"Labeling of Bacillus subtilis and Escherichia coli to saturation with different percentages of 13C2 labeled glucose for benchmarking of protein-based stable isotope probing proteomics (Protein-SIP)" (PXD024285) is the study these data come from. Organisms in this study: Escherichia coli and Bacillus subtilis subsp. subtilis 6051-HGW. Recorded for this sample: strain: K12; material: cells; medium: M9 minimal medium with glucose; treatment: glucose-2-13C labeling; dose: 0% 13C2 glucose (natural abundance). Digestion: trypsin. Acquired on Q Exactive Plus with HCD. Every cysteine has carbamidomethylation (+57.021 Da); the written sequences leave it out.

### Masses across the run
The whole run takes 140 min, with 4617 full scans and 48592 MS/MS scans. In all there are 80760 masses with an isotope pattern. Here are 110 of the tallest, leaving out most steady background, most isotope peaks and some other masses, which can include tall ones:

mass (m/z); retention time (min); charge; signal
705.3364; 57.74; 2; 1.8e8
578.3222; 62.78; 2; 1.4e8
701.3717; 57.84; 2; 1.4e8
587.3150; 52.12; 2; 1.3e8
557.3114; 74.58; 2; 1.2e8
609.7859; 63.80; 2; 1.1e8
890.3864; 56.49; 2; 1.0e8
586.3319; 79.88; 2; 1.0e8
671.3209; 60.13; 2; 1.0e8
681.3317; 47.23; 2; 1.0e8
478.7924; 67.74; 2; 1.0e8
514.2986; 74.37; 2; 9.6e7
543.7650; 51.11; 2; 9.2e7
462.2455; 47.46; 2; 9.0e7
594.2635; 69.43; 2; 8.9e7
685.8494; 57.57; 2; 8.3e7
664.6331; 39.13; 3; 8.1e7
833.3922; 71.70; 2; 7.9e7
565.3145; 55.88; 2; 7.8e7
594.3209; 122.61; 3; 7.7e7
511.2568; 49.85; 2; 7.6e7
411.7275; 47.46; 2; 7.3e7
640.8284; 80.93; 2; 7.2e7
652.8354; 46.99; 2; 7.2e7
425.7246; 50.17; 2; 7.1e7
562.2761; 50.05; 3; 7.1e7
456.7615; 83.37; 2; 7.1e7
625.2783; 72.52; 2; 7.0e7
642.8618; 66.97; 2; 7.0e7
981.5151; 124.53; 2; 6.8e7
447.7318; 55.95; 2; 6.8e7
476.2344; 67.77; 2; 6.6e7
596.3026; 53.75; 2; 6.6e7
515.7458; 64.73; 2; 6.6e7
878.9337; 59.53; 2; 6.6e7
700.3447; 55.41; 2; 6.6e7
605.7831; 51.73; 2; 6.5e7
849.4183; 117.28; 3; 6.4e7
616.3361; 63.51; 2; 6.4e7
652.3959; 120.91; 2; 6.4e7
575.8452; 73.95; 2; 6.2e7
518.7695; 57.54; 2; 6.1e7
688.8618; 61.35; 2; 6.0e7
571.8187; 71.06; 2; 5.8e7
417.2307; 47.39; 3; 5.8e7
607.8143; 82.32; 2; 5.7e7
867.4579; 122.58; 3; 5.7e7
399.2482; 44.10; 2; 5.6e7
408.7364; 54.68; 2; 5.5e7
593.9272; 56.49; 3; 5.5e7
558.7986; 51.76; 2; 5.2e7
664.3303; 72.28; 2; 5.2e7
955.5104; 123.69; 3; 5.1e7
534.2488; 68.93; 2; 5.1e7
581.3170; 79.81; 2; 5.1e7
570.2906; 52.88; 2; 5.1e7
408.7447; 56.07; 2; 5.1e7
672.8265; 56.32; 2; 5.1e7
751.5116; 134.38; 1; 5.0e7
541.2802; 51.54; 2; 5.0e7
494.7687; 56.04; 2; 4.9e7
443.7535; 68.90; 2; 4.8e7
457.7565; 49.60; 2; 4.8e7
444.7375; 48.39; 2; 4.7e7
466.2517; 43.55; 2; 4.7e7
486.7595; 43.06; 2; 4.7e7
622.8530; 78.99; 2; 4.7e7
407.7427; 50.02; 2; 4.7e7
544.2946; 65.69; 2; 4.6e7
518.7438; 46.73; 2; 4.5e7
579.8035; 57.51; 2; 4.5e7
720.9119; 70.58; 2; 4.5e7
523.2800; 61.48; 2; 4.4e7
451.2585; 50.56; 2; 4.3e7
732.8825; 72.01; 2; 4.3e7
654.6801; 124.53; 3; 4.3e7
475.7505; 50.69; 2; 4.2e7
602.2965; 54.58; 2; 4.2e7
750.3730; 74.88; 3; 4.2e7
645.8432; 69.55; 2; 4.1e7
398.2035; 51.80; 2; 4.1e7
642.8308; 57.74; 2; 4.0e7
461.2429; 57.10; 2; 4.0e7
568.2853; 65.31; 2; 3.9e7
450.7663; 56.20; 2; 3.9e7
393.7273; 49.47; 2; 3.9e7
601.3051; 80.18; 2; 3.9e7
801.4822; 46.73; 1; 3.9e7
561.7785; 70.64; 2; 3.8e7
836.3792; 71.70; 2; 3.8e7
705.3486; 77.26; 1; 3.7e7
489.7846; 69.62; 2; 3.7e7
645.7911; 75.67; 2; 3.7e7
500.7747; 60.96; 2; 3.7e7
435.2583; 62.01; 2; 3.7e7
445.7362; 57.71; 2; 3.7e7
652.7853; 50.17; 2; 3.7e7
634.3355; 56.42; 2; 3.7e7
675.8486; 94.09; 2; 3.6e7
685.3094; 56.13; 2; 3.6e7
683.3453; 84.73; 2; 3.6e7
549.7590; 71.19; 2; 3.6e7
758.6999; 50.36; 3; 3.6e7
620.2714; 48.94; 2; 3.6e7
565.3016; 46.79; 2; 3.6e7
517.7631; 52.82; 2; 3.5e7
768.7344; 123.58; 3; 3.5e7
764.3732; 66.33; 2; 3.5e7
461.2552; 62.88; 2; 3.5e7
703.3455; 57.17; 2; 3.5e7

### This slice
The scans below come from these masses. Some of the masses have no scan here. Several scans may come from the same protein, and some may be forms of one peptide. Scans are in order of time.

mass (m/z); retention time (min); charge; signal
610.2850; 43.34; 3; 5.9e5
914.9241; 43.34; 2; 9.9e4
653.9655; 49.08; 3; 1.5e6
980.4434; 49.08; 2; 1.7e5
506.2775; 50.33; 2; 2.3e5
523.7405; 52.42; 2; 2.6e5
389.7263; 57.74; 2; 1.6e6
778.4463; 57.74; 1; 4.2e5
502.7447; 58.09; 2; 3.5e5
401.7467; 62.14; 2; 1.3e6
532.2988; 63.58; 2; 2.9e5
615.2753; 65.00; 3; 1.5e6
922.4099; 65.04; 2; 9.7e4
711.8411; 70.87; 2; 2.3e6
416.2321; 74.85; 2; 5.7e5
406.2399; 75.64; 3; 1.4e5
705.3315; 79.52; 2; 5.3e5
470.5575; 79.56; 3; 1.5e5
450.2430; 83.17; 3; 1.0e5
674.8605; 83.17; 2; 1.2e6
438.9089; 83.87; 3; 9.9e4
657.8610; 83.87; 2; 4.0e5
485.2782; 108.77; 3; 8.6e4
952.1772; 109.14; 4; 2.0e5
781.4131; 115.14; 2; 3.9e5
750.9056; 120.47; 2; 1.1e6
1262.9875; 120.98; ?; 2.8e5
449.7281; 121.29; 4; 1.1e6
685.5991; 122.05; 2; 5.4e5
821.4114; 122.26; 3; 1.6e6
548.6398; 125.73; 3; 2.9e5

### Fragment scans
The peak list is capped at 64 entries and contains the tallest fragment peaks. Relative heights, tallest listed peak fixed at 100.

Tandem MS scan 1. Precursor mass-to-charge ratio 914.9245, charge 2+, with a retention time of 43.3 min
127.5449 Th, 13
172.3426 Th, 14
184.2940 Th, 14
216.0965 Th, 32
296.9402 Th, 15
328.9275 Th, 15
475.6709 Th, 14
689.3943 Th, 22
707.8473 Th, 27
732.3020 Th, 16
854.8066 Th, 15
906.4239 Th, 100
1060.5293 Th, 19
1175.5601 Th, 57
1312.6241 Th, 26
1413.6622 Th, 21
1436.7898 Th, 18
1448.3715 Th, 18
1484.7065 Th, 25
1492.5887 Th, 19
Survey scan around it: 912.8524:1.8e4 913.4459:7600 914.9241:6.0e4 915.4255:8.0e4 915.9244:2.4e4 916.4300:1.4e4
Labelled peaks: y7+ 689.3943 | y10+ +QNE 1060.5293 | y11+ +D 1175.5601 | y12+ +H 1312.6241 | y13+ +T 1413.6622 | y14+ +A 1484.7065 | b2+ +NT 216.0965 | p-NH3++ 906.4239
Possible sequences: {"NTEATHDQNEALTTGAR": "probable"}
From: Cytoskeleton protein RodZ (rodZ, Q7ABM8)

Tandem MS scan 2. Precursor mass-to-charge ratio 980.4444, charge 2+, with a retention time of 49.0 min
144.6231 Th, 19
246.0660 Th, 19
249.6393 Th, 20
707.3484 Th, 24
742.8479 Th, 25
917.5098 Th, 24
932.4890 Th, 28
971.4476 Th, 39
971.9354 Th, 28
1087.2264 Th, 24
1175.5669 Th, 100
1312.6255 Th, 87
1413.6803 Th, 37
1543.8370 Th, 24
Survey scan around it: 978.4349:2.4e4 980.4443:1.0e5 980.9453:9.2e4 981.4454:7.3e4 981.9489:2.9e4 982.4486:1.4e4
Compared with scan 1, this peptide measures about 131.04 Da heavier. The peaks in common include that scan's y11+, y12+ and y13+.
Labelled peaks: y9+ 932.4890 | y11+ +DQ 1175.5669 | y12+ +H 1312.6255 | y13+ +T 1413.6803 | y13++ 707.3484 | y14++ +A 742.8479 | p-H2O++ 971.4476 | p-NH3++ 971.9354
Possible sequences: {"MNTEATHDQNEALTTGAR": "probable"}
From: Cytoskeleton protein RodZ (rodZ, Q7ABM8)

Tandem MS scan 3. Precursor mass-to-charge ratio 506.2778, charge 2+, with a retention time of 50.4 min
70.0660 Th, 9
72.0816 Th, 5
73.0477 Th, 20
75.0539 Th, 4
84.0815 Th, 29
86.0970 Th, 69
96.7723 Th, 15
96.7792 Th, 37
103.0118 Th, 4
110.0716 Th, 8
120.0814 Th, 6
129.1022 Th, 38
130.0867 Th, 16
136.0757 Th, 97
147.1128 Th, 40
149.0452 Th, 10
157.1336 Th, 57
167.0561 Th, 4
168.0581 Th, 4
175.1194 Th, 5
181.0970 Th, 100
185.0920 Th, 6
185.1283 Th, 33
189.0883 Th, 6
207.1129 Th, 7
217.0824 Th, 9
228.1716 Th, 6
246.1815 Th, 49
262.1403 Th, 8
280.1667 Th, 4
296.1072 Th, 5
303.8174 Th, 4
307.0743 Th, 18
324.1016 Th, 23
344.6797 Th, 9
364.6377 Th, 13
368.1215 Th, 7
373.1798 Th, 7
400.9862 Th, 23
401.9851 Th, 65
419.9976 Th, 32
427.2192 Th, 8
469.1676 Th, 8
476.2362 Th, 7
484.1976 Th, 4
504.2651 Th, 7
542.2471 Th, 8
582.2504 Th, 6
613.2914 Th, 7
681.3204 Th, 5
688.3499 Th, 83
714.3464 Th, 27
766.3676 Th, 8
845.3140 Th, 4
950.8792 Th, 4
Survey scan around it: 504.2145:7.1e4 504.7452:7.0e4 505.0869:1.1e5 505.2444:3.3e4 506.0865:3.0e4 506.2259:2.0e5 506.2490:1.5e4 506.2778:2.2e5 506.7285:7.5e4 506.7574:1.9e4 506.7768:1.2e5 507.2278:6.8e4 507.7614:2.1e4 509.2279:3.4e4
Labelled peaks: y1+ +K 147.1128 | y2+ +V 246.1815 | y4+ +DD 476.2362 | y5+ +H 613.2914 | y6+ +T 714.3464 | b2+ +AL 185.1283 | b7+ 766.3676 | y1-H2O+ 129.1022 | y1-NH3+ 130.0867 | y2-H2O+ 228.1716 | a2+ 157.1336 | internal HDD 368.1215 | internal THDD 469.1676 | V immonium 72.0816 | K-NH3 immonium 84.0815 | L/I immonium 86.0970 | H immonium 110.0716
Possible sequences: {"ALLTHDDVK": "secure"}
From: Cytosine deaminase (codA, P25524)

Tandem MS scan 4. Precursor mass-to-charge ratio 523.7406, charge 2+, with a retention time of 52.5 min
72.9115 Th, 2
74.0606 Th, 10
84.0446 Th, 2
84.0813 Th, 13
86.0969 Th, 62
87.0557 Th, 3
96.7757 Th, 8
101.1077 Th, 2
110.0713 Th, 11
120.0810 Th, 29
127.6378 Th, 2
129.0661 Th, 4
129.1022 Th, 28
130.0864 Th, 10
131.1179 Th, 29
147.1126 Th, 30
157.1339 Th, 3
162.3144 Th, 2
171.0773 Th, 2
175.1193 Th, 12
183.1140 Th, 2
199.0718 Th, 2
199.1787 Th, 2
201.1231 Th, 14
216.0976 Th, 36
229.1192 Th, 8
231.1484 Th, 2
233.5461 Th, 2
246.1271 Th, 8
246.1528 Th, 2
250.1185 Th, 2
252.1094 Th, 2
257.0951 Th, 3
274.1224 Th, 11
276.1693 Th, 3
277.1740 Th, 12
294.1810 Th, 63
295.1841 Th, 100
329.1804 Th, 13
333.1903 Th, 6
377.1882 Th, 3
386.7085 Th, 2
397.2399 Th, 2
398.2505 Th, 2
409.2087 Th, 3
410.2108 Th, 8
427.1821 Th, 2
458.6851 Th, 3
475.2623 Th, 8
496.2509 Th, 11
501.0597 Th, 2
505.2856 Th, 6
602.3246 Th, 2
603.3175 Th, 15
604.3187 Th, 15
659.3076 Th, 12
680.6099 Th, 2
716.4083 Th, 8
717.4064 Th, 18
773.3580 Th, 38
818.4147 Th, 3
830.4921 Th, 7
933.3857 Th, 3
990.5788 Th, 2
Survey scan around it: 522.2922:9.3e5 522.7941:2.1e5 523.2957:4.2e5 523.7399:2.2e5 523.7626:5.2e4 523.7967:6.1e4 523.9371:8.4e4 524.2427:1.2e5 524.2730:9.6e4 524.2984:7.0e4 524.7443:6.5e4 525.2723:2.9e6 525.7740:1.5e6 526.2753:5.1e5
Labelled peaks: y1+ +R 175.1193 | y2+ +A 246.1528 | y3+ +S 333.1903 | y4+ +Y 496.2509 | y5+ +Y 659.3076 | y6+ +N 773.3580 | y7+ +C 933.3857 | b2+ +LC 274.1224 | y7-NH3++ 458.6851 | a2+ 246.1271 | L/I immonium 86.0969 | N immonium 87.0557
Possible sequences: {"LCNYYSAR": "secure"}
From: Uncharacterized protein YciW (yciW, P76035)

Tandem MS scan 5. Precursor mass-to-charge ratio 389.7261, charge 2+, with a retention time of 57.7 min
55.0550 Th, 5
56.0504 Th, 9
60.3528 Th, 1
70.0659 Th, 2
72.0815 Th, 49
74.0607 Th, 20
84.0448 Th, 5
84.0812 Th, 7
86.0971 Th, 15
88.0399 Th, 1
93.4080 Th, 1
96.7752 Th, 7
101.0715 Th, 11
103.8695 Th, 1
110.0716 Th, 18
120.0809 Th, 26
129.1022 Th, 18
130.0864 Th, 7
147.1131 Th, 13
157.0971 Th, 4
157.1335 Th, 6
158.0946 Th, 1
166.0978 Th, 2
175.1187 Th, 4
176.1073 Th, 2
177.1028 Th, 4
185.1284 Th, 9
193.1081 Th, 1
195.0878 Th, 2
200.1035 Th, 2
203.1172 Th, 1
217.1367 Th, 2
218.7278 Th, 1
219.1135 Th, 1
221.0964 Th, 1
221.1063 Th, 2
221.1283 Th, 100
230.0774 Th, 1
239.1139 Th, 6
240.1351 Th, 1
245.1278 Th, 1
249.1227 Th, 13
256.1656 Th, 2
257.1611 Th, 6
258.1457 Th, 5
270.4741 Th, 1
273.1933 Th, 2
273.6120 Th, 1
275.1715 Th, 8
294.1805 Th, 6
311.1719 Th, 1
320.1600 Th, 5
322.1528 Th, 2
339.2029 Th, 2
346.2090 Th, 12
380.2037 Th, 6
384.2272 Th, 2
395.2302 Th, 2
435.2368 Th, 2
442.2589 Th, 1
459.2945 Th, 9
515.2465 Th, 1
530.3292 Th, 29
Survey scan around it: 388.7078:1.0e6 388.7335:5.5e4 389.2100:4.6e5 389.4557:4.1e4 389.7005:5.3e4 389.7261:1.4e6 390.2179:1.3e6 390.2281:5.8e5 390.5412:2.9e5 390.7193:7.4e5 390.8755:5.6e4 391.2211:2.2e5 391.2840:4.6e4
Labelled peaks: y1+ +K 147.1131 | y2+ +Q 275.1715 | y3+ +A 346.2090 | y4+ +L 459.2945 | y5+ +A 530.3292 | y6++ +F 339.2029 | b2+ +TF 249.1227 | b3+ +A 320.1600 | y1-H2O+ 129.1022 | y1-NH3+ 130.0864 | y2-H2O+ 257.1611 | y2-NH3+ 258.1457 | a1+ 74.0607 | a2+ 221.1283 | internal AL-CO 157.1335 | internal AL 185.1284 | internal AQ 200.1035 | internal FA 219.1135 | internal ALA 256.1656 | internal ALAQ 384.2272 | Q-NH3 immonium 84.0448 | K-NH3 immonium 84.0812 | L/I immonium 86.0971 | Q immonium 101.0715 | F immonium 120.0809
Possible sequences: {"TFALAQK": "secure"}
From: Cytosine deaminase (codA, P25524)

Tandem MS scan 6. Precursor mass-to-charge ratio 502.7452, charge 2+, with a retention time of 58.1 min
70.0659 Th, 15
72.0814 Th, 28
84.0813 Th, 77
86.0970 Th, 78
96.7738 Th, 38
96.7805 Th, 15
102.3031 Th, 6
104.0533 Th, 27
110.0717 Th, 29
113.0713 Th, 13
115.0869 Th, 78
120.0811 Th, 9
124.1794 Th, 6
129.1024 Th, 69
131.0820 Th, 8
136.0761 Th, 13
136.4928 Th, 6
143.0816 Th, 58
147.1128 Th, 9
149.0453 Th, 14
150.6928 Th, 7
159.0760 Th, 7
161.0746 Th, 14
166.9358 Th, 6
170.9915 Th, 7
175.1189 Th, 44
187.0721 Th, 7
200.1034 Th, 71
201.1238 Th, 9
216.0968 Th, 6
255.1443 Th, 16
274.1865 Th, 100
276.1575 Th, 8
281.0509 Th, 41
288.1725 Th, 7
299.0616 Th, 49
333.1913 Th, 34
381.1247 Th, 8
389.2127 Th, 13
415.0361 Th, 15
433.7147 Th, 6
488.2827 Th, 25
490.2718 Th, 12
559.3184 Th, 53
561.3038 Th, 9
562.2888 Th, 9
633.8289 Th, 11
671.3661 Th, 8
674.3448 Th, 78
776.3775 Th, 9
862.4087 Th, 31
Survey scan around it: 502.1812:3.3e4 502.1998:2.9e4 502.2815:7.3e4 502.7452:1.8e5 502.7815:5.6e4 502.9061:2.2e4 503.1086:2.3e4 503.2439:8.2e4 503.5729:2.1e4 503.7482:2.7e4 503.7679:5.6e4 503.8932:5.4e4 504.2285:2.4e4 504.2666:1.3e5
Labelled peaks: y1+ +R 175.1189 | y2+ +V 274.1865 | y3+ +D 389.2127 | y4+ +V 488.2827 | y5+ +A 559.3184 | y6+ +D 674.3448 | y8+ +GM 862.4087 | b2+ +AA 143.0816 | b3+ +G 200.1034 | a2+ 115.0869 | internal DA-CO 159.0760 | internal DA 187.0721 | V immonium 72.0814 | M immonium 104.0533
Possible sequences: {"AAGMDAVDVR": "secure"}
From: Fructose-1-phosphate phosphatase YqaB (yqaB, P77475)

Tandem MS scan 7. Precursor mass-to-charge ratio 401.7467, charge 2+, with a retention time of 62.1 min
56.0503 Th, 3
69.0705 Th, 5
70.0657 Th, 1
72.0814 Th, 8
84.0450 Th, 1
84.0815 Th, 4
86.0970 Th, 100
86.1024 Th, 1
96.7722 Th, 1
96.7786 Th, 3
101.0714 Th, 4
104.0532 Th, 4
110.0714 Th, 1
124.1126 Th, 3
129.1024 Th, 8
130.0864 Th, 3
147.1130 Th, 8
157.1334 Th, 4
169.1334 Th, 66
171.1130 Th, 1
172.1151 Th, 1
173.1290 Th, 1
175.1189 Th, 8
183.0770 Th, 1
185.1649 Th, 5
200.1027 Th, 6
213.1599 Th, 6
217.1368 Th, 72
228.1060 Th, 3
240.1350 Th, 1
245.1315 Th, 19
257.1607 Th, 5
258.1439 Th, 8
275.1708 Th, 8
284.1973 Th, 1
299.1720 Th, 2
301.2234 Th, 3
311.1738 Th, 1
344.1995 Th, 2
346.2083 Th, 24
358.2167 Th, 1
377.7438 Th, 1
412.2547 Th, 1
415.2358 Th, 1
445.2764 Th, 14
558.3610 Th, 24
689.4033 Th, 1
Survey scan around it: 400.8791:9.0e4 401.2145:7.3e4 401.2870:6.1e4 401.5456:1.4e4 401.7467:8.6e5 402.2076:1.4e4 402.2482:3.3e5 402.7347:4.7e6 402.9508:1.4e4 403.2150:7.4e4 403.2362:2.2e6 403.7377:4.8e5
Labelled peaks: y1+ +K 147.1130 | y2+ +Q 275.1708 | y3+ +A 346.2083 | y4+ +V 445.2764 | y5+ +L 558.3610 | y6+ +M 689.4033 | b2+ +IM 245.1315 | b3+ +L 358.2167 | y1-H2O+ 129.1024 | y1-NH3+ 130.0864 | y2-H2O+ 257.1607 | y2-NH3+ 258.1439 | a2+ 217.1368 | internal VA 171.1130 | internal LV-CO 185.1649 | internal AQ 200.1027 | internal LV 213.1599 | internal LVA 284.1973 | internal VAQ 299.1720 | internal MLV 344.1995 | internal LVAQ 412.2547 | internal MLVA 415.2358 | V immonium 72.0814 | Q-NH3 immonium 84.0450 | K-NH3 immonium 84.0815 | L/I immonium 86.0970 | Q immonium 101.0714 | M immonium 104.0532
Possible sequences: {"IMLVAQK": "secure"}
From: Lon protease (lon, P0A9M0)

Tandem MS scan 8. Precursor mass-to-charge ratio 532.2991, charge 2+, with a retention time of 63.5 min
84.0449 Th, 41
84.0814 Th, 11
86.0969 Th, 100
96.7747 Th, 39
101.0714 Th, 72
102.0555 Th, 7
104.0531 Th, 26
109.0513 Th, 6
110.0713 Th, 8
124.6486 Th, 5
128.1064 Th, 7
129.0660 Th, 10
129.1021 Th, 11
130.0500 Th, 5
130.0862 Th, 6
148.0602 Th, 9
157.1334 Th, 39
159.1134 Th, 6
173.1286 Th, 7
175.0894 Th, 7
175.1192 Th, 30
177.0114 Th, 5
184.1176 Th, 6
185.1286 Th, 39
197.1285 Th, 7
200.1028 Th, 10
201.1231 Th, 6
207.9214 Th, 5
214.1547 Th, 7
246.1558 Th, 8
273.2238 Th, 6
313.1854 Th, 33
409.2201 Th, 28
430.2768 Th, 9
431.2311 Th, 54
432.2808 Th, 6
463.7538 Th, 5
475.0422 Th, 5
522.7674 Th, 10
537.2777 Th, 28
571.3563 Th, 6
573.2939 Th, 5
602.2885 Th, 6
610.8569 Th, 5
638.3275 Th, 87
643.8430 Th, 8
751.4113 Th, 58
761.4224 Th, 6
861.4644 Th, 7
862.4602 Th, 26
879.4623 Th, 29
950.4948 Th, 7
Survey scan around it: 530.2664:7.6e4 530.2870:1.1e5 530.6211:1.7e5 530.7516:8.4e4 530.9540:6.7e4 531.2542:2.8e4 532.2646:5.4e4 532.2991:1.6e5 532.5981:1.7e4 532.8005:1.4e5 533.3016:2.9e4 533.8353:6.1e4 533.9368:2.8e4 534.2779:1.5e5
Labelled peaks: y1+ +R 175.1192 | y2+ +A 246.1558 | y3+ +Y 409.2201 | y4+ +Q 537.2777 | y5+ +T 638.3275 | y6+ +I 751.4113 | y7+ +Q 879.4623 | b2+ +LA 185.1286 | b3+ +Q 313.1854 | y7-H2O+ 861.4644 | y7-H2O++ 431.2311 | a2+ 157.1334 | internal AQ 200.1028 | Q-NH3 immonium 84.0449 | L/I immonium 86.0969 | Q immonium 101.0714
Possible sequences: {"LAQITQYAR": "secure"}
From: Uncharacterized protein YciW (yciW, P76035)

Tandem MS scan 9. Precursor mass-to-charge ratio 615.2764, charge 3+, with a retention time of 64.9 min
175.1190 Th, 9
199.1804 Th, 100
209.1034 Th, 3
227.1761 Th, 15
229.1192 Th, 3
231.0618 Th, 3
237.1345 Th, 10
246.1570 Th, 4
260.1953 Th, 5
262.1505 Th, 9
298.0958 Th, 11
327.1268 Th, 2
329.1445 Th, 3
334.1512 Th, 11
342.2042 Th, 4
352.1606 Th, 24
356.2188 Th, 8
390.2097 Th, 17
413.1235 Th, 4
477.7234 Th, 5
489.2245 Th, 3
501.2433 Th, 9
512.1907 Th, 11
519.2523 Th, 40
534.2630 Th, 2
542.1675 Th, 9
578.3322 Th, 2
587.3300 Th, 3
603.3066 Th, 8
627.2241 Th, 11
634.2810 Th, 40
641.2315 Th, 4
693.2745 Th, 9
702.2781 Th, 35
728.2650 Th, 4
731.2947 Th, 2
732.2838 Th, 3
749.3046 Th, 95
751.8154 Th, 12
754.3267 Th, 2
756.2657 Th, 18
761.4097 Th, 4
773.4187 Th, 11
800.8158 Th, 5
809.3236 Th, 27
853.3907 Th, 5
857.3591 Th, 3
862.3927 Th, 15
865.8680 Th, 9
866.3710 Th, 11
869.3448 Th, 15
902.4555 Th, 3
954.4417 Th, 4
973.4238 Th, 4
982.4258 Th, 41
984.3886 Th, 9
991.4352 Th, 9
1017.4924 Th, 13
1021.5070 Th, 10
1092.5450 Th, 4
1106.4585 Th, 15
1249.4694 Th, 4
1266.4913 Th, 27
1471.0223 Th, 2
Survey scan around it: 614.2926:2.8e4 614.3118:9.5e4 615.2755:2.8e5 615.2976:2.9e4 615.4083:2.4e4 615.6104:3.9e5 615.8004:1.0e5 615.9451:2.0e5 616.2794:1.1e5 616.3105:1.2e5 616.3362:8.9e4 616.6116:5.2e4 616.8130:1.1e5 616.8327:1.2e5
Labelled peaks: y1+ +R 175.1190 | y2+ +S 262.1505 | y3+ +Q 390.2097 | y4+ +E 519.2523 | y5+ +D 634.2810 | y6+ +D 749.3046 | y7+ +I 862.3927 | y8+ +E 991.4352 | y9+ +D 1106.4585 | y10+ +C 1266.4913 | y11++ +H 702.2781 | y12++ +V 751.8154 | y13++ +D 809.3236 | y14++ +I 865.8680 | b2+ +LI 227.1761 | b3+ +D 342.2042 | b5+ +VH 578.3322 | b7+ +CD 853.3907 | b8+ +E 982.4258 | y4-H2O+ 501.2433 | y6-H2O+ 731.2947 | y6-NH3+ 732.2838 | y8-H2O+ 973.4238 | y10-NH3+ 1249.4694 | y11-H2O++ 693.2745 | y13-NH3++ 800.8158 | y14-NH3++ 857.3591 | a2+ 199.1804 | a8+ 954.4417 | internal ID 229.1192 | internal DD 231.0618 | internal VH 237.1345 | internal HC 298.0958 | internal DVH 352.1606 | internal HCD 413.1235 | internal DVHC 512.1907 | internal HCDE 542.1675 | y14++ isotope 866.3710
Possible sequences: {"LIDVHCDEIDDEQSR": "secure"}
From: Cytosine deaminase (codA, P25524)
Probable co-eluting peptide: VNDEGIIEDAR (2+), giving y2+ 246.1570 | b3+ 329.1445 | y5+ 603.3066 | y7+ 773.4187 | y8+ 902.4555

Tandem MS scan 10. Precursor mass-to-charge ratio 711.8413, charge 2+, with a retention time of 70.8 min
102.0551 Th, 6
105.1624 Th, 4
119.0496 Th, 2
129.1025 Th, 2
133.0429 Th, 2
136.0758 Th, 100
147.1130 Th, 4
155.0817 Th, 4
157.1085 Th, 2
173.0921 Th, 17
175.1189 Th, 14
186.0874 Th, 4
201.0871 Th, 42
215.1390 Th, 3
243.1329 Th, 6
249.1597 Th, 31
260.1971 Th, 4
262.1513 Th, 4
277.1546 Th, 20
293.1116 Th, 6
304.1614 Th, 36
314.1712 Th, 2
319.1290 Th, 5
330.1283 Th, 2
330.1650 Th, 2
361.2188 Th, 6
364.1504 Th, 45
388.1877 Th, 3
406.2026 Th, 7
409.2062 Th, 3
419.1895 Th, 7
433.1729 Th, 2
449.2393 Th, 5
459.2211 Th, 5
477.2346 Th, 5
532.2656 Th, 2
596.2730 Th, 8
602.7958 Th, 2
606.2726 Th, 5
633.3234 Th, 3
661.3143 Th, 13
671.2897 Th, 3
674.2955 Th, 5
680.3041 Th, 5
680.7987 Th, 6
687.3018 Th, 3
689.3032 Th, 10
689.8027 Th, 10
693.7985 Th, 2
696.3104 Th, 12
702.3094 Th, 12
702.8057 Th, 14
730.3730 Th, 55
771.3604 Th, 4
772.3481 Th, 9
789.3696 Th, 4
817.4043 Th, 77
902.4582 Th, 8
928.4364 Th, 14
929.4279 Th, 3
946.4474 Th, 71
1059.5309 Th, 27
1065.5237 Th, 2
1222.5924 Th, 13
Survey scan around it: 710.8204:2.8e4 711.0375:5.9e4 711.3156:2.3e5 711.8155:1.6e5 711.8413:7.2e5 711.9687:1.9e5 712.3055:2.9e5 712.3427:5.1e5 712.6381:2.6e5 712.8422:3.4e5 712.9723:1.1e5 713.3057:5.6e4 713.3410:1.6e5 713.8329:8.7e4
Labelled peaks: y1+ +R 175.1189 | y2+ +E 304.1614 | y3+ +D 419.1895 | y5+ +TI 633.3234 | y6+ +P 730.3730 | y7+ +S 817.4043 | y7++ 409.2062 | y8+ +E 946.4474 | y9+ +L 1059.5309 | y10+ +Y 1222.5924 | b2+ +AE 201.0871 | b3+ +Y 364.1504 | b4+ +L 477.2346 | b5+ +E 606.2726 | y1-H2O+ 157.1085 | y8-H2O+ 928.4364 | y8-NH3+ 929.4279 | y10-H2O++ 602.7958 | b4-H2O+ 459.2211 | b7-H2O+ 772.3481 | a2+ 173.0921 | a4+ 449.2393 | internal TI 215.1390 | internal LE 243.1329 | internal YL-CO 249.1597 | internal YL 277.1546 | internal EY 293.1116 | internal LES 330.1650 | E immonium 102.0551 | Y immonium 136.0758
Possible sequences: {"AEYLESPTIDER": "secure"}
From: Lon protease (lon, P0A9M0)
Probable co-eluting peptide: GQGCYASAGGCYLQGNDDLK (3+), giving y1+ 147.1130 | b2+ 186.0874 | y2+ 260.1971 | y6+ 661.3143 | y7+ 789.3696 | y8+ 902.4582 | y9+ 1065.5237

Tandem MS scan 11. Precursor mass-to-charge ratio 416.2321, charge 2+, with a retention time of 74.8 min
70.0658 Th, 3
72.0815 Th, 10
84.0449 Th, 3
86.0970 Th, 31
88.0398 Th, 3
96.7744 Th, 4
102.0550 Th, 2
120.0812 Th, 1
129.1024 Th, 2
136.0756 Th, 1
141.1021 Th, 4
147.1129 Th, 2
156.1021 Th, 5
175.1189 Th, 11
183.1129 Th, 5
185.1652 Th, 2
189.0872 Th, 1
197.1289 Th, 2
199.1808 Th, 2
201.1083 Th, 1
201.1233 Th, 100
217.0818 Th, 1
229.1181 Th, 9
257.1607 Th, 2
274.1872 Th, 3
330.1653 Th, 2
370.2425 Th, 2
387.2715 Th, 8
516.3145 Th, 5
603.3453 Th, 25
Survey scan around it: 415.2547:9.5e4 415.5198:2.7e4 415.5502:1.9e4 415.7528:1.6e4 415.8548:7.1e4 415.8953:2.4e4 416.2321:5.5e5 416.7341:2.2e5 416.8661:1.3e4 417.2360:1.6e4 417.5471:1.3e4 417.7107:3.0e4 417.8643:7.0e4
Labelled peaks: y1+ +R 175.1189 | y2+ +V 274.1872 | y3+ +L 387.2715 | y4+ +E 516.3145 | y5+ +S 603.3453 | b2+ +DI 229.1181 | y2-NH3+ 257.1607 | y3-NH3+ 370.2425 | a1+ 88.0398 | a2+ 201.1233 | internal SE-CO 189.0872 | internal SE 217.0818 | internal ISE 330.1653 | V immonium 72.0815 | E-H2O immonium 84.0449 | L/I immonium 86.0970 | E immonium 102.0550
Possible sequences: {"DISELVR": "probable", "DLSEIVR": "outside chance"}
From: Ribonuclease G (rng, P0A9J2) (or a close relative)

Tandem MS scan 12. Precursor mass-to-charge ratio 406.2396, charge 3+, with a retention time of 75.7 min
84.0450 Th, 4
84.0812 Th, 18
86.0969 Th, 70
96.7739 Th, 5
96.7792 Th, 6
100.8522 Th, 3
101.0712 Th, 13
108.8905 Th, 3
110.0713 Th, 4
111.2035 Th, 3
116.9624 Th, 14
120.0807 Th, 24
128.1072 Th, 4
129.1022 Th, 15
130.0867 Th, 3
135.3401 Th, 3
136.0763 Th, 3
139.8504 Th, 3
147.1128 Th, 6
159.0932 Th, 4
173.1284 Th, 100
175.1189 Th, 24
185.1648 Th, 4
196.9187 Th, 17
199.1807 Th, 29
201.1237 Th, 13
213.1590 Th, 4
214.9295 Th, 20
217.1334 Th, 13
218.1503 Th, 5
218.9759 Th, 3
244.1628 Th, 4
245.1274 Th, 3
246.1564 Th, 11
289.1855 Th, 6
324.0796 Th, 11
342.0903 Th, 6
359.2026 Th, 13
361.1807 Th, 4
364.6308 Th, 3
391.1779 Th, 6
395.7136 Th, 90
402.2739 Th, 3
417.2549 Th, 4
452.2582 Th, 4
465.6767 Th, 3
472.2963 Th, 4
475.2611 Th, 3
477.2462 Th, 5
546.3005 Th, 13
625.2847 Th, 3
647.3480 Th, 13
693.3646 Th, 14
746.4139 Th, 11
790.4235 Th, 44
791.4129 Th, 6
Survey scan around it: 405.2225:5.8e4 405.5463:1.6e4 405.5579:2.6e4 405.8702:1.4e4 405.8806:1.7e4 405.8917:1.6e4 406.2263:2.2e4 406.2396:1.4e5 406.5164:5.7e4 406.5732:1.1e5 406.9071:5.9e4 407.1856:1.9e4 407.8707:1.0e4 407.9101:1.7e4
Labelled peaks: y1+ +R 175.1189 | y3+ +NK 417.2549 | y4+ +E 546.3005 | y5+ +F 693.3646 | y6+ +P 790.4235 | y6++ 395.7136 | y7++ +I 452.2582 | b2+ +TV 201.1237 | a2+ 173.1284 | internal VL-CO 185.1648 | internal VL 213.1590 | internal PF-CO 217.1334 | internal PF 245.1274 | E-H2O immonium 84.0450 | K-NH3 immonium 84.0812 | L/I immonium 86.0969 | F immonium 120.0807
Possible sequences: {"TVLIPFENKR": "secure"}
From: Lon protease (lon, P0A9M0)

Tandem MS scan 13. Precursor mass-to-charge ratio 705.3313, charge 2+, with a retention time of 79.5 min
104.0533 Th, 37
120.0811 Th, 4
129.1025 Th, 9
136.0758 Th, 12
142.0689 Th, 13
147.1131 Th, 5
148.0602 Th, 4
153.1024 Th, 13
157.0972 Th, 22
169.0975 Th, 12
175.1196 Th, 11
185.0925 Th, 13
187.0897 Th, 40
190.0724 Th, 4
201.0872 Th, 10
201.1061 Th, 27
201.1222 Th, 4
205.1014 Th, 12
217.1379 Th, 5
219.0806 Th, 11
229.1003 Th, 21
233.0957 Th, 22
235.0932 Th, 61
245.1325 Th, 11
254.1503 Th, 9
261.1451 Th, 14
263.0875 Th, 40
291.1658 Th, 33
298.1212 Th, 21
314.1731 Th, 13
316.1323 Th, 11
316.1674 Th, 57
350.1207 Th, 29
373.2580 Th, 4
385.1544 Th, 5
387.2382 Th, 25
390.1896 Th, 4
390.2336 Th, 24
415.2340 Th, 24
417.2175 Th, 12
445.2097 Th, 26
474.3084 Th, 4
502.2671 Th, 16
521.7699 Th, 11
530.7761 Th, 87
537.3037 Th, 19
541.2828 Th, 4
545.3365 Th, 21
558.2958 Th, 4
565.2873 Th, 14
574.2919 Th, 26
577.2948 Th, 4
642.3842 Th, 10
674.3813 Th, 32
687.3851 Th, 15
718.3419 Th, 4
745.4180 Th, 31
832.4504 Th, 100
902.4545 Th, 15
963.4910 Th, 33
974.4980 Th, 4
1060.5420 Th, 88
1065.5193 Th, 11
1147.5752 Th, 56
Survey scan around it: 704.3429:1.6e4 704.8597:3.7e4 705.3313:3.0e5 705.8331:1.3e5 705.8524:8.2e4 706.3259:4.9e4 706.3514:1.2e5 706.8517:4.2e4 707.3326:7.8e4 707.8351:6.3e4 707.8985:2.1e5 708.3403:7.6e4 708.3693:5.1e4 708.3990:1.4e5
Labelled peaks: y1+ +R 175.1196 | y3+ +VV 373.2580 | y5+ +AT 545.3365 | y6+ +E 674.3813 | y7+ +A 745.4180 | y8+ +S 832.4504 | y9+ +M 963.4910 | y10+ +P 1060.5420 | y10++ 530.7761 | y11+ +S 1147.5752 | y11++ 574.2919 | b2+ +MM 263.0875 | b3+ +S 350.1207 | y10-H2O++ 521.7699 | y11-H2O++ 565.2873 | a2+ 235.0932 | internal SP-CO 157.0972 | internal SP 185.0925 | internal AE 201.0872 | internal PM-CO 201.1061 | internal TV 201.1222 | internal MS 219.0806 | internal PM 229.1003 | internal MSP-H2O 298.1212 | internal MSP 316.1323 | M immonium 104.0533
Possible sequences: {"MMSPMSAEATVVR": "secure"}
From: Lon protease (lon, P0A9M0)

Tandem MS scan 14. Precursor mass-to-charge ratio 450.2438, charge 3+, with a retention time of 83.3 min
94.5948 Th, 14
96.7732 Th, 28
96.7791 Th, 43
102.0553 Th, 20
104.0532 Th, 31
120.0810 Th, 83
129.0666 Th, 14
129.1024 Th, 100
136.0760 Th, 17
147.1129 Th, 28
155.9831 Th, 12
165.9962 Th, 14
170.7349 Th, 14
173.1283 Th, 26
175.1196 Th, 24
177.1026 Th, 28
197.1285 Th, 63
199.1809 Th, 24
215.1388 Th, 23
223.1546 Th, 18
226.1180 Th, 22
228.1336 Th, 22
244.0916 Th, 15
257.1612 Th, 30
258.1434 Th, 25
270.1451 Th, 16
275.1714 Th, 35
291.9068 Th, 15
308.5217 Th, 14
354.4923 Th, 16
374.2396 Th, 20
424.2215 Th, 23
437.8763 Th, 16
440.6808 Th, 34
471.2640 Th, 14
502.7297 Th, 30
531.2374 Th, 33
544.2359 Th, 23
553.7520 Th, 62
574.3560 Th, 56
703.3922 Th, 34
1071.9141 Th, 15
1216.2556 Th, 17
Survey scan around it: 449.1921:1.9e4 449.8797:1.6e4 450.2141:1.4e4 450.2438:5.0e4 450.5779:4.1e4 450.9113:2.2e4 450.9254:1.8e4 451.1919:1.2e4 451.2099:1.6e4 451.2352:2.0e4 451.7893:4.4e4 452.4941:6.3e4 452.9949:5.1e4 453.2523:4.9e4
Labelled peaks: y1+ +K 147.1129 | y2+ +Q 275.1714 | y3+ +V 374.2396 | y5+ +SL 574.3560 | y6+ +E 703.3922 | y1-H2O+ 129.1024 | y2-H2O+ 257.1612 | y2-NH3+ 258.1434 | E immonium 102.0553 | M immonium 104.0532
Possible sequences: {"QSSLMVESLVQK": "probable"}
From: 5'-methylthioadenosine/S-adenosylhomocysteine nucleosidase (mtnN, P0AF14)

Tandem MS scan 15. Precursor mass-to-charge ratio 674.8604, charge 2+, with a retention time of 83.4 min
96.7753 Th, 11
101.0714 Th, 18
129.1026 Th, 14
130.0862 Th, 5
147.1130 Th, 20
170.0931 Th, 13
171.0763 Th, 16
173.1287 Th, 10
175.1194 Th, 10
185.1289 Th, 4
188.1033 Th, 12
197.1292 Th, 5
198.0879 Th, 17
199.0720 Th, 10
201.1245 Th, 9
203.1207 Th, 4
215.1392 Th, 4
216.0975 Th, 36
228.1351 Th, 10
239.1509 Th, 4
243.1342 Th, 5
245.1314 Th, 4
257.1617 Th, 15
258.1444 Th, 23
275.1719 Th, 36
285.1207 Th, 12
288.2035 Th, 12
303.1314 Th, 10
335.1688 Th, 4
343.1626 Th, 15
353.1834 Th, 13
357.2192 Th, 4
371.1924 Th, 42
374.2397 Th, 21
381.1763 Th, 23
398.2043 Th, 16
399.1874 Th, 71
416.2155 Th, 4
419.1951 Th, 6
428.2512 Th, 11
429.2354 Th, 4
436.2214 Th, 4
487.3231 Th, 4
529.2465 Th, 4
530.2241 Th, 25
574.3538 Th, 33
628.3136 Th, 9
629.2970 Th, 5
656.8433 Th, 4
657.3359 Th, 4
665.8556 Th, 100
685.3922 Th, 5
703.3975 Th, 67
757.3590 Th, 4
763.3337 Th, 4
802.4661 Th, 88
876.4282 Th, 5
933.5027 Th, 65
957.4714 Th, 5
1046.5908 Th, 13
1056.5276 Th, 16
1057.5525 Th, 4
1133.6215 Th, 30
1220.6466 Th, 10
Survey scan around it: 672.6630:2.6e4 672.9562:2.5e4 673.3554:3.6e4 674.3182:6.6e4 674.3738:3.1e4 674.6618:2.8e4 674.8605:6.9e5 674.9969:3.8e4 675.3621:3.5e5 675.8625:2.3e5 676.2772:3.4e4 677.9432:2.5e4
Same neutral mass as scan 14, at another charge and at about the same time. Recurring here: scan 14's y1+, y2+, y3+, y5+ and y6+.
Labelled peaks: y1+ +K 147.1130 | y2+ +Q 275.1719 | y3+ +V 374.2397 | y4+ +L 487.3231 | y5+ +S 574.3538 | y6+ +E 703.3975 | y7+ +V 802.4661 | y8+ +M 933.5027 | y9+ +L 1046.5908 | y10+ +S 1133.6215 | y11+ +S 1220.6466 | b2+ +QS 216.0975 | b3+ +S 303.1314 | b4+ +L 416.2155 | y1-H2O+ 129.1026 | y1-NH3+ 130.0862 | y2-H2O+ 257.1617 | y2-NH3+ 258.1444 | y6-H2O+ 685.3922 | b2-H2O+ 198.0879 | b2-NH3+ 199.0720 | b3-H2O+ 285.1207 | b4-H2O+ 398.2043 | b4-NH3+ 399.1874 | b5-H2O+ 529.2465 | b5-NH3+ 530.2241 | b6-H2O+ 628.3136 | b6-NH3+ 629.2970 | b7-H2O+ 757.3590 | b9-H2O+ 957.4714 | b10-H2O+ 1056.5276 | a1+ 101.0714 | a2+ 188.1033 | p-H2O++ 665.8556 | internal SL-CO 173.1287 | internal SL 201.1245 | internal VQ 228.1351 | internal LM 245.1314 | internal SSLM 419.1951 | internal SLVQ 428.2512 | internal VESL 429.2354
Possible sequences: {"QSSLMVESLVQK": "secure"}
From: 5'-methylthioadenosine/S-adenosylhomocysteine nucleosidase (mtnN, P0AF14)

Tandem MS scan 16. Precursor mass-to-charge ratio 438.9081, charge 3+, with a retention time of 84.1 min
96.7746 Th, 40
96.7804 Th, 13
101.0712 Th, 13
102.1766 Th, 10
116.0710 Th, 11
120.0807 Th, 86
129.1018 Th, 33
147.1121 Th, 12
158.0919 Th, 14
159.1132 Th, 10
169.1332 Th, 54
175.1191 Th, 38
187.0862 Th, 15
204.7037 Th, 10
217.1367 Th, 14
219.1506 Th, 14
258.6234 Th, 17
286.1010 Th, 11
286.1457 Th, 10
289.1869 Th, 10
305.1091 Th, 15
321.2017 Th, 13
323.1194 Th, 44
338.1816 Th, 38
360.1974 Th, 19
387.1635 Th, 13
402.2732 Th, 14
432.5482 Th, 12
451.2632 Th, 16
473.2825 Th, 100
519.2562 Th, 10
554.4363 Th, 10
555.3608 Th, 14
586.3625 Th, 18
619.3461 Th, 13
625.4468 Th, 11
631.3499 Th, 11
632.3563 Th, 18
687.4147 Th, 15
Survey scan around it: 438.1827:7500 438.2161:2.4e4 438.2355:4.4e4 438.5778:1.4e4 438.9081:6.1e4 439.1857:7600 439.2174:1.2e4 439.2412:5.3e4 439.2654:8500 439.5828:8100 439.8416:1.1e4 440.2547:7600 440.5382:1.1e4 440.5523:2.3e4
Labelled peaks: y1+ +R 175.1191 | y3+ +NA 360.1974 | y4+ +I 473.2825 | y5+ +I 586.3625 | y6+ +T 687.4147 | b4+ 387.1635 | y1-NH3+ 158.0919 | Q immonium 101.0712
Possible sequences: {"SNNALQTIINAR": "secure"}
From: Cytosine deaminase (codA, P25524)

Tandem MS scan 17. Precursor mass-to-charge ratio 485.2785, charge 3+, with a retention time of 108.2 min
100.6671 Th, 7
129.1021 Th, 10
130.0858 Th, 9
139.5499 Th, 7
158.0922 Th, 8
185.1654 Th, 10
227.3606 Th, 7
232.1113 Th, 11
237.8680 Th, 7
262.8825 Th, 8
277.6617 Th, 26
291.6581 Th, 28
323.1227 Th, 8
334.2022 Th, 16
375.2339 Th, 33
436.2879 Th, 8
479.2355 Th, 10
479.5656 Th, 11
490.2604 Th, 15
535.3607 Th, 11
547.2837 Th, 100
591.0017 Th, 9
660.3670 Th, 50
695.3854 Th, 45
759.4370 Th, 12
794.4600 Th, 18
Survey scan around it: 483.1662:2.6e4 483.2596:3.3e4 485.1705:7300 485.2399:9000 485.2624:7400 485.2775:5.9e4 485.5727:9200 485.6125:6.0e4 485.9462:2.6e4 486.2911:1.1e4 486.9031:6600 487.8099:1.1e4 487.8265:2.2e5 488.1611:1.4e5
Labelled peaks: none
Possible sequences: unassigned

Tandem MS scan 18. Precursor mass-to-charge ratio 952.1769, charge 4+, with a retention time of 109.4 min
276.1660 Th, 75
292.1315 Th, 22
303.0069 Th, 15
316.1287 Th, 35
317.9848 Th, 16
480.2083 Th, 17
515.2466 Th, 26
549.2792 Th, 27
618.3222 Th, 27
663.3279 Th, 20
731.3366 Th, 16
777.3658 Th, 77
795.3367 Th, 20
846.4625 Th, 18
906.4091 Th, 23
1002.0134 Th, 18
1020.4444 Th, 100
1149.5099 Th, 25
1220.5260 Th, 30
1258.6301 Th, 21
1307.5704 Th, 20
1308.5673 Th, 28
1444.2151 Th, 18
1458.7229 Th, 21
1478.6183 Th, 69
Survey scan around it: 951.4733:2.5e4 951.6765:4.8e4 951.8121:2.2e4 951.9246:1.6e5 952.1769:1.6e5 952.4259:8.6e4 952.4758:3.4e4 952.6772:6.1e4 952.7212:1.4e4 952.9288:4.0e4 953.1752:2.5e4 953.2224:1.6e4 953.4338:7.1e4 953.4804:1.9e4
Labelled peaks: none
Possible sequences: unidentified
Seems to contain ions of: GETQVTDQLTGYGQWEYQIQGNSAENENNSWTR (4+), giving y2+ 276.1660 | b5+ 515.2466 | y4+ 549.2792 | y6+ 777.3658 | y7+ 906.4091 | y8+ 1020.4444 | y10+ 1220.5260 | y13+ 1478.6183

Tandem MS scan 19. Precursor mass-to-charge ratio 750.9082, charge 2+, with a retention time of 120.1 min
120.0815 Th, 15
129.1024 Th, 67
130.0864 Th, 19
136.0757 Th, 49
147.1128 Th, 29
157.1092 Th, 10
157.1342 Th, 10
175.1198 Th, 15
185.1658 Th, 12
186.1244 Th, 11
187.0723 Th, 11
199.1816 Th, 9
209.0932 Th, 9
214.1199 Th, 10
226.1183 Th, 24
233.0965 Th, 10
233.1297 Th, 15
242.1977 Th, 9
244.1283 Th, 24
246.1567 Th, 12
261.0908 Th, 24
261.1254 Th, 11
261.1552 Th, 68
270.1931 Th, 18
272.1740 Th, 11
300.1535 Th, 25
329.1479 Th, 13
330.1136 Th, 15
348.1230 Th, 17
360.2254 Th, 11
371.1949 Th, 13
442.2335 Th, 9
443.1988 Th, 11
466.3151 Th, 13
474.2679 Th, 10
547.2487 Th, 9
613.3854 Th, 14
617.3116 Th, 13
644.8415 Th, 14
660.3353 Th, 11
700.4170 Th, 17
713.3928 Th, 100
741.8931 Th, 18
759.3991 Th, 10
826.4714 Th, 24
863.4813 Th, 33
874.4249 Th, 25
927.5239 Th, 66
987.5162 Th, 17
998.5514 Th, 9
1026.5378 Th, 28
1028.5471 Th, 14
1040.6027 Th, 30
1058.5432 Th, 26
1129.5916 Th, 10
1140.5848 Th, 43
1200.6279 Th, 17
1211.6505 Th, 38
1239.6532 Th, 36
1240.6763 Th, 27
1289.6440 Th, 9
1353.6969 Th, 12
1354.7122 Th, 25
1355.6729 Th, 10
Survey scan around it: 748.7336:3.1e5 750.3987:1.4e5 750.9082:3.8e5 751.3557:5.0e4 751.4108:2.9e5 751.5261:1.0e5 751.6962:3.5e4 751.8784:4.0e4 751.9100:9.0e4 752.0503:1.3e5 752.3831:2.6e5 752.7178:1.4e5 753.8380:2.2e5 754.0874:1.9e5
Labelled peaks: y1+ +R 175.1198 | y2+ +A 246.1567 | y7+ 713.3928 | y8+ +L 826.4714 | y9+ +T 927.5239 | y10+ +L 1040.6027 | b2+ +ME 261.0908 | b3+ +S 348.1230 | b9+ 998.5514 | y1-H2O+ 157.1092 | b3-H2O+ 330.1136 | b4-H2O+ 443.1988 | a2+ 233.0965 | p-H2O++ 741.8931 | internal AGEA 329.1479 | internal LAGE 371.1949
Possible sequences: {"MESLLTLPLAGEAR": "secure"}
From: 3',5'-cyclic adenosine monophosphate phosphodiesterase CpdA (cpdA, P0AEW5)
Probable co-eluting peptide: RIPVFSYYNVNK (2+), giving y1+ 147.1128 | y2+ 261.1552 | b2+ 270.1931 | y3+ 360.2254 | b4+ 466.3151 | y4+ 474.2679 | b5+ 613.3854 | b6+ 700.4170 | b7+ 863.4813 | b8+ 1026.5378 | b9+ 1140.5848 | b10+ 1239.6532 | b11+ 1353.6969

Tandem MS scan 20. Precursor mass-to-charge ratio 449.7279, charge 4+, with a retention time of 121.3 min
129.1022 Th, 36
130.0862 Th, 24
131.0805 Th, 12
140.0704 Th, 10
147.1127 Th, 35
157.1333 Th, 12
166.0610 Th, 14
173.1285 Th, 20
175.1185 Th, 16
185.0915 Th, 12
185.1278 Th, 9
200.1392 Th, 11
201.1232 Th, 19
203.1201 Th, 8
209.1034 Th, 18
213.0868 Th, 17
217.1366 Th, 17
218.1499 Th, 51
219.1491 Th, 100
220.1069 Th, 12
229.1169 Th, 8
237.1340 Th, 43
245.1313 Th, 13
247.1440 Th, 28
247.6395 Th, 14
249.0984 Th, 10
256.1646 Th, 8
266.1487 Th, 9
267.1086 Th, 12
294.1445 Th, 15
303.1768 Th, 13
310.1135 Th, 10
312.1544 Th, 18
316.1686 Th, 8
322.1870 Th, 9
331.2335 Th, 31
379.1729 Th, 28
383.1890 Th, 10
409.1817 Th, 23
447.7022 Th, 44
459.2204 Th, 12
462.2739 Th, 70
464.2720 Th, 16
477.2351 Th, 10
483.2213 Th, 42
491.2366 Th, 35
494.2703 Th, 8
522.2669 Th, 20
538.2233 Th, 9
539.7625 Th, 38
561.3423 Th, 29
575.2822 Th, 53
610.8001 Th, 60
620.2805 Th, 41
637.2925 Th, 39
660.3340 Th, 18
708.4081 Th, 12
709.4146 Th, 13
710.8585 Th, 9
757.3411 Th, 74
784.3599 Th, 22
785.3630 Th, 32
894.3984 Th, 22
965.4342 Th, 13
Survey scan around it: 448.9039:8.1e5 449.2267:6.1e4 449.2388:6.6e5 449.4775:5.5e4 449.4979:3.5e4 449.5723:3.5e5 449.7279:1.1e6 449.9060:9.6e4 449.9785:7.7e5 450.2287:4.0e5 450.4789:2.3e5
Labelled peaks: y1+ +R 175.1185 | y3+ +GA 303.1768 | y5+ +GM 491.2366 | y6+ +E 620.2805 | y7+ +H 757.3411 | y7++ 379.1729 | y8+ +H 894.3984 | y8++ 447.7022 | y9+ +A 965.4342 | y9++ 483.2213 | y10++ +L 539.7625 | y11++ +A 575.2822 | y12++ +A 610.8001 | y13++ +V 660.3340 | y14++ +T 710.8585 | b2+ +FV 247.1440 | b4+ +ET 477.2351 | b4-H2O+ 459.2204 | a2+ 219.1491 | internal AL-CO 157.1333 | internal TV-CO 173.1285 | internal AL 185.1278 | internal TV 201.1232 | internal AH 209.1034 | internal VE 229.1169 | internal HE-H2O 249.0984 | internal AAL 256.1646 | internal HE 267.1086 | internal LAH 322.1870
Possible sequences: {"FVETVAALAHHEGMGAR": "secure"}
From: Cytosine deaminase (codA, P25524)

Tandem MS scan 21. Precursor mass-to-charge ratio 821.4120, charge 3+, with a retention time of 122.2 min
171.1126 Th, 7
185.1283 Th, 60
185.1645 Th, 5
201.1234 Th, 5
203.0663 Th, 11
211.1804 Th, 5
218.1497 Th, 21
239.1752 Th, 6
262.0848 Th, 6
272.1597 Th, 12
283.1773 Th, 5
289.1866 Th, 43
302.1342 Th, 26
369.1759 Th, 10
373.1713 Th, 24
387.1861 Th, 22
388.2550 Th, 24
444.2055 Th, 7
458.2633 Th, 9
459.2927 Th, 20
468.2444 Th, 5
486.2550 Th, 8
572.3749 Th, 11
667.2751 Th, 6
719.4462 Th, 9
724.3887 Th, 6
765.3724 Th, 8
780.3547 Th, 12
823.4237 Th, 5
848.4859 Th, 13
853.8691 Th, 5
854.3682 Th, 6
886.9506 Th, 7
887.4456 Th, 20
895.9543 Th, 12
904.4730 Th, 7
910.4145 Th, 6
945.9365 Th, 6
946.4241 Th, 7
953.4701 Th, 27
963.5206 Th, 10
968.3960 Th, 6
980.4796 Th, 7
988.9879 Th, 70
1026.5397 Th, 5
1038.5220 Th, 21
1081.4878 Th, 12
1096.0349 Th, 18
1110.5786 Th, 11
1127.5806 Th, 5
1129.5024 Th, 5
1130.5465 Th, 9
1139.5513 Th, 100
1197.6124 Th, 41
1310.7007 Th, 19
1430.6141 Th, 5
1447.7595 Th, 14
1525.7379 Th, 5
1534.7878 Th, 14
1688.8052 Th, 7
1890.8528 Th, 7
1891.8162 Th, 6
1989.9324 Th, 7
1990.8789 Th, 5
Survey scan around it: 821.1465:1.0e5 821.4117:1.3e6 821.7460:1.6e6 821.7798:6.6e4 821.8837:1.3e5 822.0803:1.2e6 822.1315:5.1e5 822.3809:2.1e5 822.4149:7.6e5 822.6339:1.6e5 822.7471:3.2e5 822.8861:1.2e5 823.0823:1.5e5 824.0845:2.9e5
Labelled peaks: y2+ +AK 218.1497 | y3+ +A 289.1866 | y4+ +V 388.2550 | y5+ +A 459.2927 | y6+ +L 572.3749 | y7+ +F 719.4462 | y8+ +E 848.4859 | y9+ +D 963.5206 | y10+ +F 1110.5786 | y11+ +S 1197.6124 | y12+ +L 1310.7007 | y13+ +H 1447.7595 | y13++ 724.3887 | y14+ +S 1534.7878 | y16++ +QQ 895.9543 | y17++ +D 953.4701 | y18++ +A 988.9879 | y19++ +V 1038.5220 | y20++ +D 1096.0349 | y21++ +S 1139.5513 | b2+ +AI 185.1283 | b3+ +S 272.1597 | b4+ +D 387.1861 | b5+ +V 486.2550 | b17+ 1890.8528 | b17++ 945.9365 | y2-NH3+ 201.1234 | y16-H2O++ 886.9506 | y16-NH3++ 887.4456 | y18-NH3++ 980.4796 | y21-H2O++ 1130.5465 | b4-H2O+ 369.1759 | b5-H2O+ 468.2444 | a5+ 458.2633 | internal VA 171.1126 | internal SD 203.0663 | internal SDV 302.1342 | internal SDVA 373.1713
Possible sequences: {"AISDVADQQSHLSFDEFLAVAAK": "secure"}
From: 5'-methylthioadenosine/S-adenosylhomocysteine nucleosidase (mtnN, P0AF14)

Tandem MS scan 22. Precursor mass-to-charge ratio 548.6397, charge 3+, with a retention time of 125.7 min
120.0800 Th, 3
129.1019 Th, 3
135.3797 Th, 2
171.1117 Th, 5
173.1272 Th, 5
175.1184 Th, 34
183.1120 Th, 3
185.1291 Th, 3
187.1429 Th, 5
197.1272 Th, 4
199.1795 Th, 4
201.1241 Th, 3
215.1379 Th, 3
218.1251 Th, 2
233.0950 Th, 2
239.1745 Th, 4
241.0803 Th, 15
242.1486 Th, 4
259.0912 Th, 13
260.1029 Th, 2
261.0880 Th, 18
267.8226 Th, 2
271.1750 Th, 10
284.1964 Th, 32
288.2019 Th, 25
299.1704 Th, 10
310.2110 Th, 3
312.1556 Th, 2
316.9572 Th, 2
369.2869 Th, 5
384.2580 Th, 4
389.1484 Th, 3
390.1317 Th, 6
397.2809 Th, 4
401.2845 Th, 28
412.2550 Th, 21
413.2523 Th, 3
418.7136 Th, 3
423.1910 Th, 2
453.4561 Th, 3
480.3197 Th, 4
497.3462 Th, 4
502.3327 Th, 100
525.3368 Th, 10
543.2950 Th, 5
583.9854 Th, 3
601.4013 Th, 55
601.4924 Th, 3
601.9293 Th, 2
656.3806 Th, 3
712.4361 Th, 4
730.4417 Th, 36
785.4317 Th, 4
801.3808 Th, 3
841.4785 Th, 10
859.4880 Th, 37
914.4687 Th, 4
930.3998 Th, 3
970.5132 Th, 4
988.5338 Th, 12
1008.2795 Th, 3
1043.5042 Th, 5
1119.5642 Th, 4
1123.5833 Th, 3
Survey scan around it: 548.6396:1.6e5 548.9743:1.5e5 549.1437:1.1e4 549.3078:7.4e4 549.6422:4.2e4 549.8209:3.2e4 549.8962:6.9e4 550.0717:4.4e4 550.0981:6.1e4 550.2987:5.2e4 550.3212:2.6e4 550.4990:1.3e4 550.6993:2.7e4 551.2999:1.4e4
Labelled peaks: y1+ +R 175.1184 | y2+ +L 288.2019 | y3+ +L 401.2845 | y4+ +T 502.3327 | y5+ +V 601.4013 | y6+ +E 730.4417 | y7+ +E 859.4880 | y8+ +E 988.5338 | y9+ +M 1119.5642 | b2+ +IG 171.1117 | b3+ +I 284.1964 | b4+ +I 397.2809 | b6+ +GA 525.3368 | b7+ +M 656.3806 | b8+ +E 785.4317 | b9+ +E 914.4687 | b10+ +E 1043.5042 | y2-NH3+ 271.1750 | y3-NH3+ 384.2580 | y6-H2O+ 712.4361 | y7-H2O+ 841.4785 | y8-H2O+ 970.5132 | a4+ 369.2869 | a6+ 497.3462 | internal VT-CO 173.1272 | internal VT-H2O 183.1120 | internal TL-CO 187.1429 | internal TL-H2O 197.1272 | internal VT 201.1241 | internal TL 215.1379 | internal ME-CO 233.0950 | internal EE-H2O 241.0803 | internal IGA 242.1486 | internal EE 259.0912 | internal ME 261.0880 | internal GAME 389.1484 | internal MEE 390.1317
Possible sequences: {"IGIIGAMEEEVTLLR": "favoured", "LAVIGAMEEEVTILR": "outside chance"}
From: 5'-methylthioadenosine/S-adenosylhomocysteine nucleosidase (mtnN, P0AF14), if the peptide is right

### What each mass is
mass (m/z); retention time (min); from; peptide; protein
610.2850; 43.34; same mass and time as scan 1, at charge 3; NTEATHDQNEALTTGAR; rodZ
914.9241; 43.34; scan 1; NTEATHDQNEALTTGAR; rodZ
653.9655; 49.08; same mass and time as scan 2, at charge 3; MNTEATHDQNEALTTGAR; rodZ
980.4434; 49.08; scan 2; MNTEATHDQNEALTTGAR; rodZ
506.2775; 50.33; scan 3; ALLTHDDVK; codA
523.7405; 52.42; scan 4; LCNYYSAR; yciW
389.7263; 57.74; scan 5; TFALAQK; codA
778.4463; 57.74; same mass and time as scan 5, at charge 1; TFALAQK; codA
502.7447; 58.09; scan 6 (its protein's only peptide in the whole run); AAGMDAVDVR; yqaB (rests on one peptide)
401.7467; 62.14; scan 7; IMLVAQK; lon
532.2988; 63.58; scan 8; LAQITQYAR; yciW
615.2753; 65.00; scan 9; LIDVHCDEIDDEQSR; codA
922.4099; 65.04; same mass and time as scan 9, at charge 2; LIDVHCDEIDDEQSR; codA
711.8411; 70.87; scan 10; AEYLESPTIDER; lon
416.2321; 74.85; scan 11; DISELVR; rng (or a close relative)
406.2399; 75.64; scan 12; TVLIPFENKR; lon
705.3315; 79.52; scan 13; MMSPMSAEATVVR; lon
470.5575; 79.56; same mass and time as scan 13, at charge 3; MMSPMSAEATVVR; lon
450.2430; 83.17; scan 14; QSSLMVESLVQK; mtnN
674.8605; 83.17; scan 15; QSSLMVESLVQK; mtnN
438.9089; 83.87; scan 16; SNNALQTIINAR; codA
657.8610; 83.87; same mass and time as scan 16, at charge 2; SNNALQTIINAR; codA
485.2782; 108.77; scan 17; unassigned; -
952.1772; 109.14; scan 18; unassigned; -
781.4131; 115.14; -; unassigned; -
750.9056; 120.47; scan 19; MESLLTLPLAGEAR; cpdA
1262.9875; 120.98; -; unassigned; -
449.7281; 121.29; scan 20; FVETVAALAHHEGMGAR; codA
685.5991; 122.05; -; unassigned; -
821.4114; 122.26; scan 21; AISDVADQQSHLSFDEFLAVAAK; mtnN
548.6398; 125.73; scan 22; IGIIGAMEEEVTLLR (uncertain); mtnN, if the peptide is right

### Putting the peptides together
- Scans 1 and 2: 2 peptides of Cytoskeleton protein RodZ (rodZ, Q7ABM8). These scans cover residues 1-18 of its 337 residues.
- Scans 3, 5, 9, 16 and 20: 5 peptides of Cytosine deaminase (codA, P25524). These scans cover residues 2-13, 94-102, 201-207 and 211-242 of its 427 residues.
- Scans 4 and 8: 2 peptides of Uncharacterized protein YciW (yciW, P76035). These scans cover residues 101-108 and 125-133 of its 375 residues.
- Scans 7, 10, 12 and 13: 4 peptides of Lon protease (lon, P0A9M0). These scans cover residues 50-56, 114-125, 280-292 and 733-742 of its 784 residues.
- Scans 14, 15 and 21: 2 peptides of 5'-methylthioadenosine/S-adenosylhomocysteine nucleosidase (mtnN, P0AF14). These scans cover residues 194-228 of its 232 residues. Scan 22 may belong here too.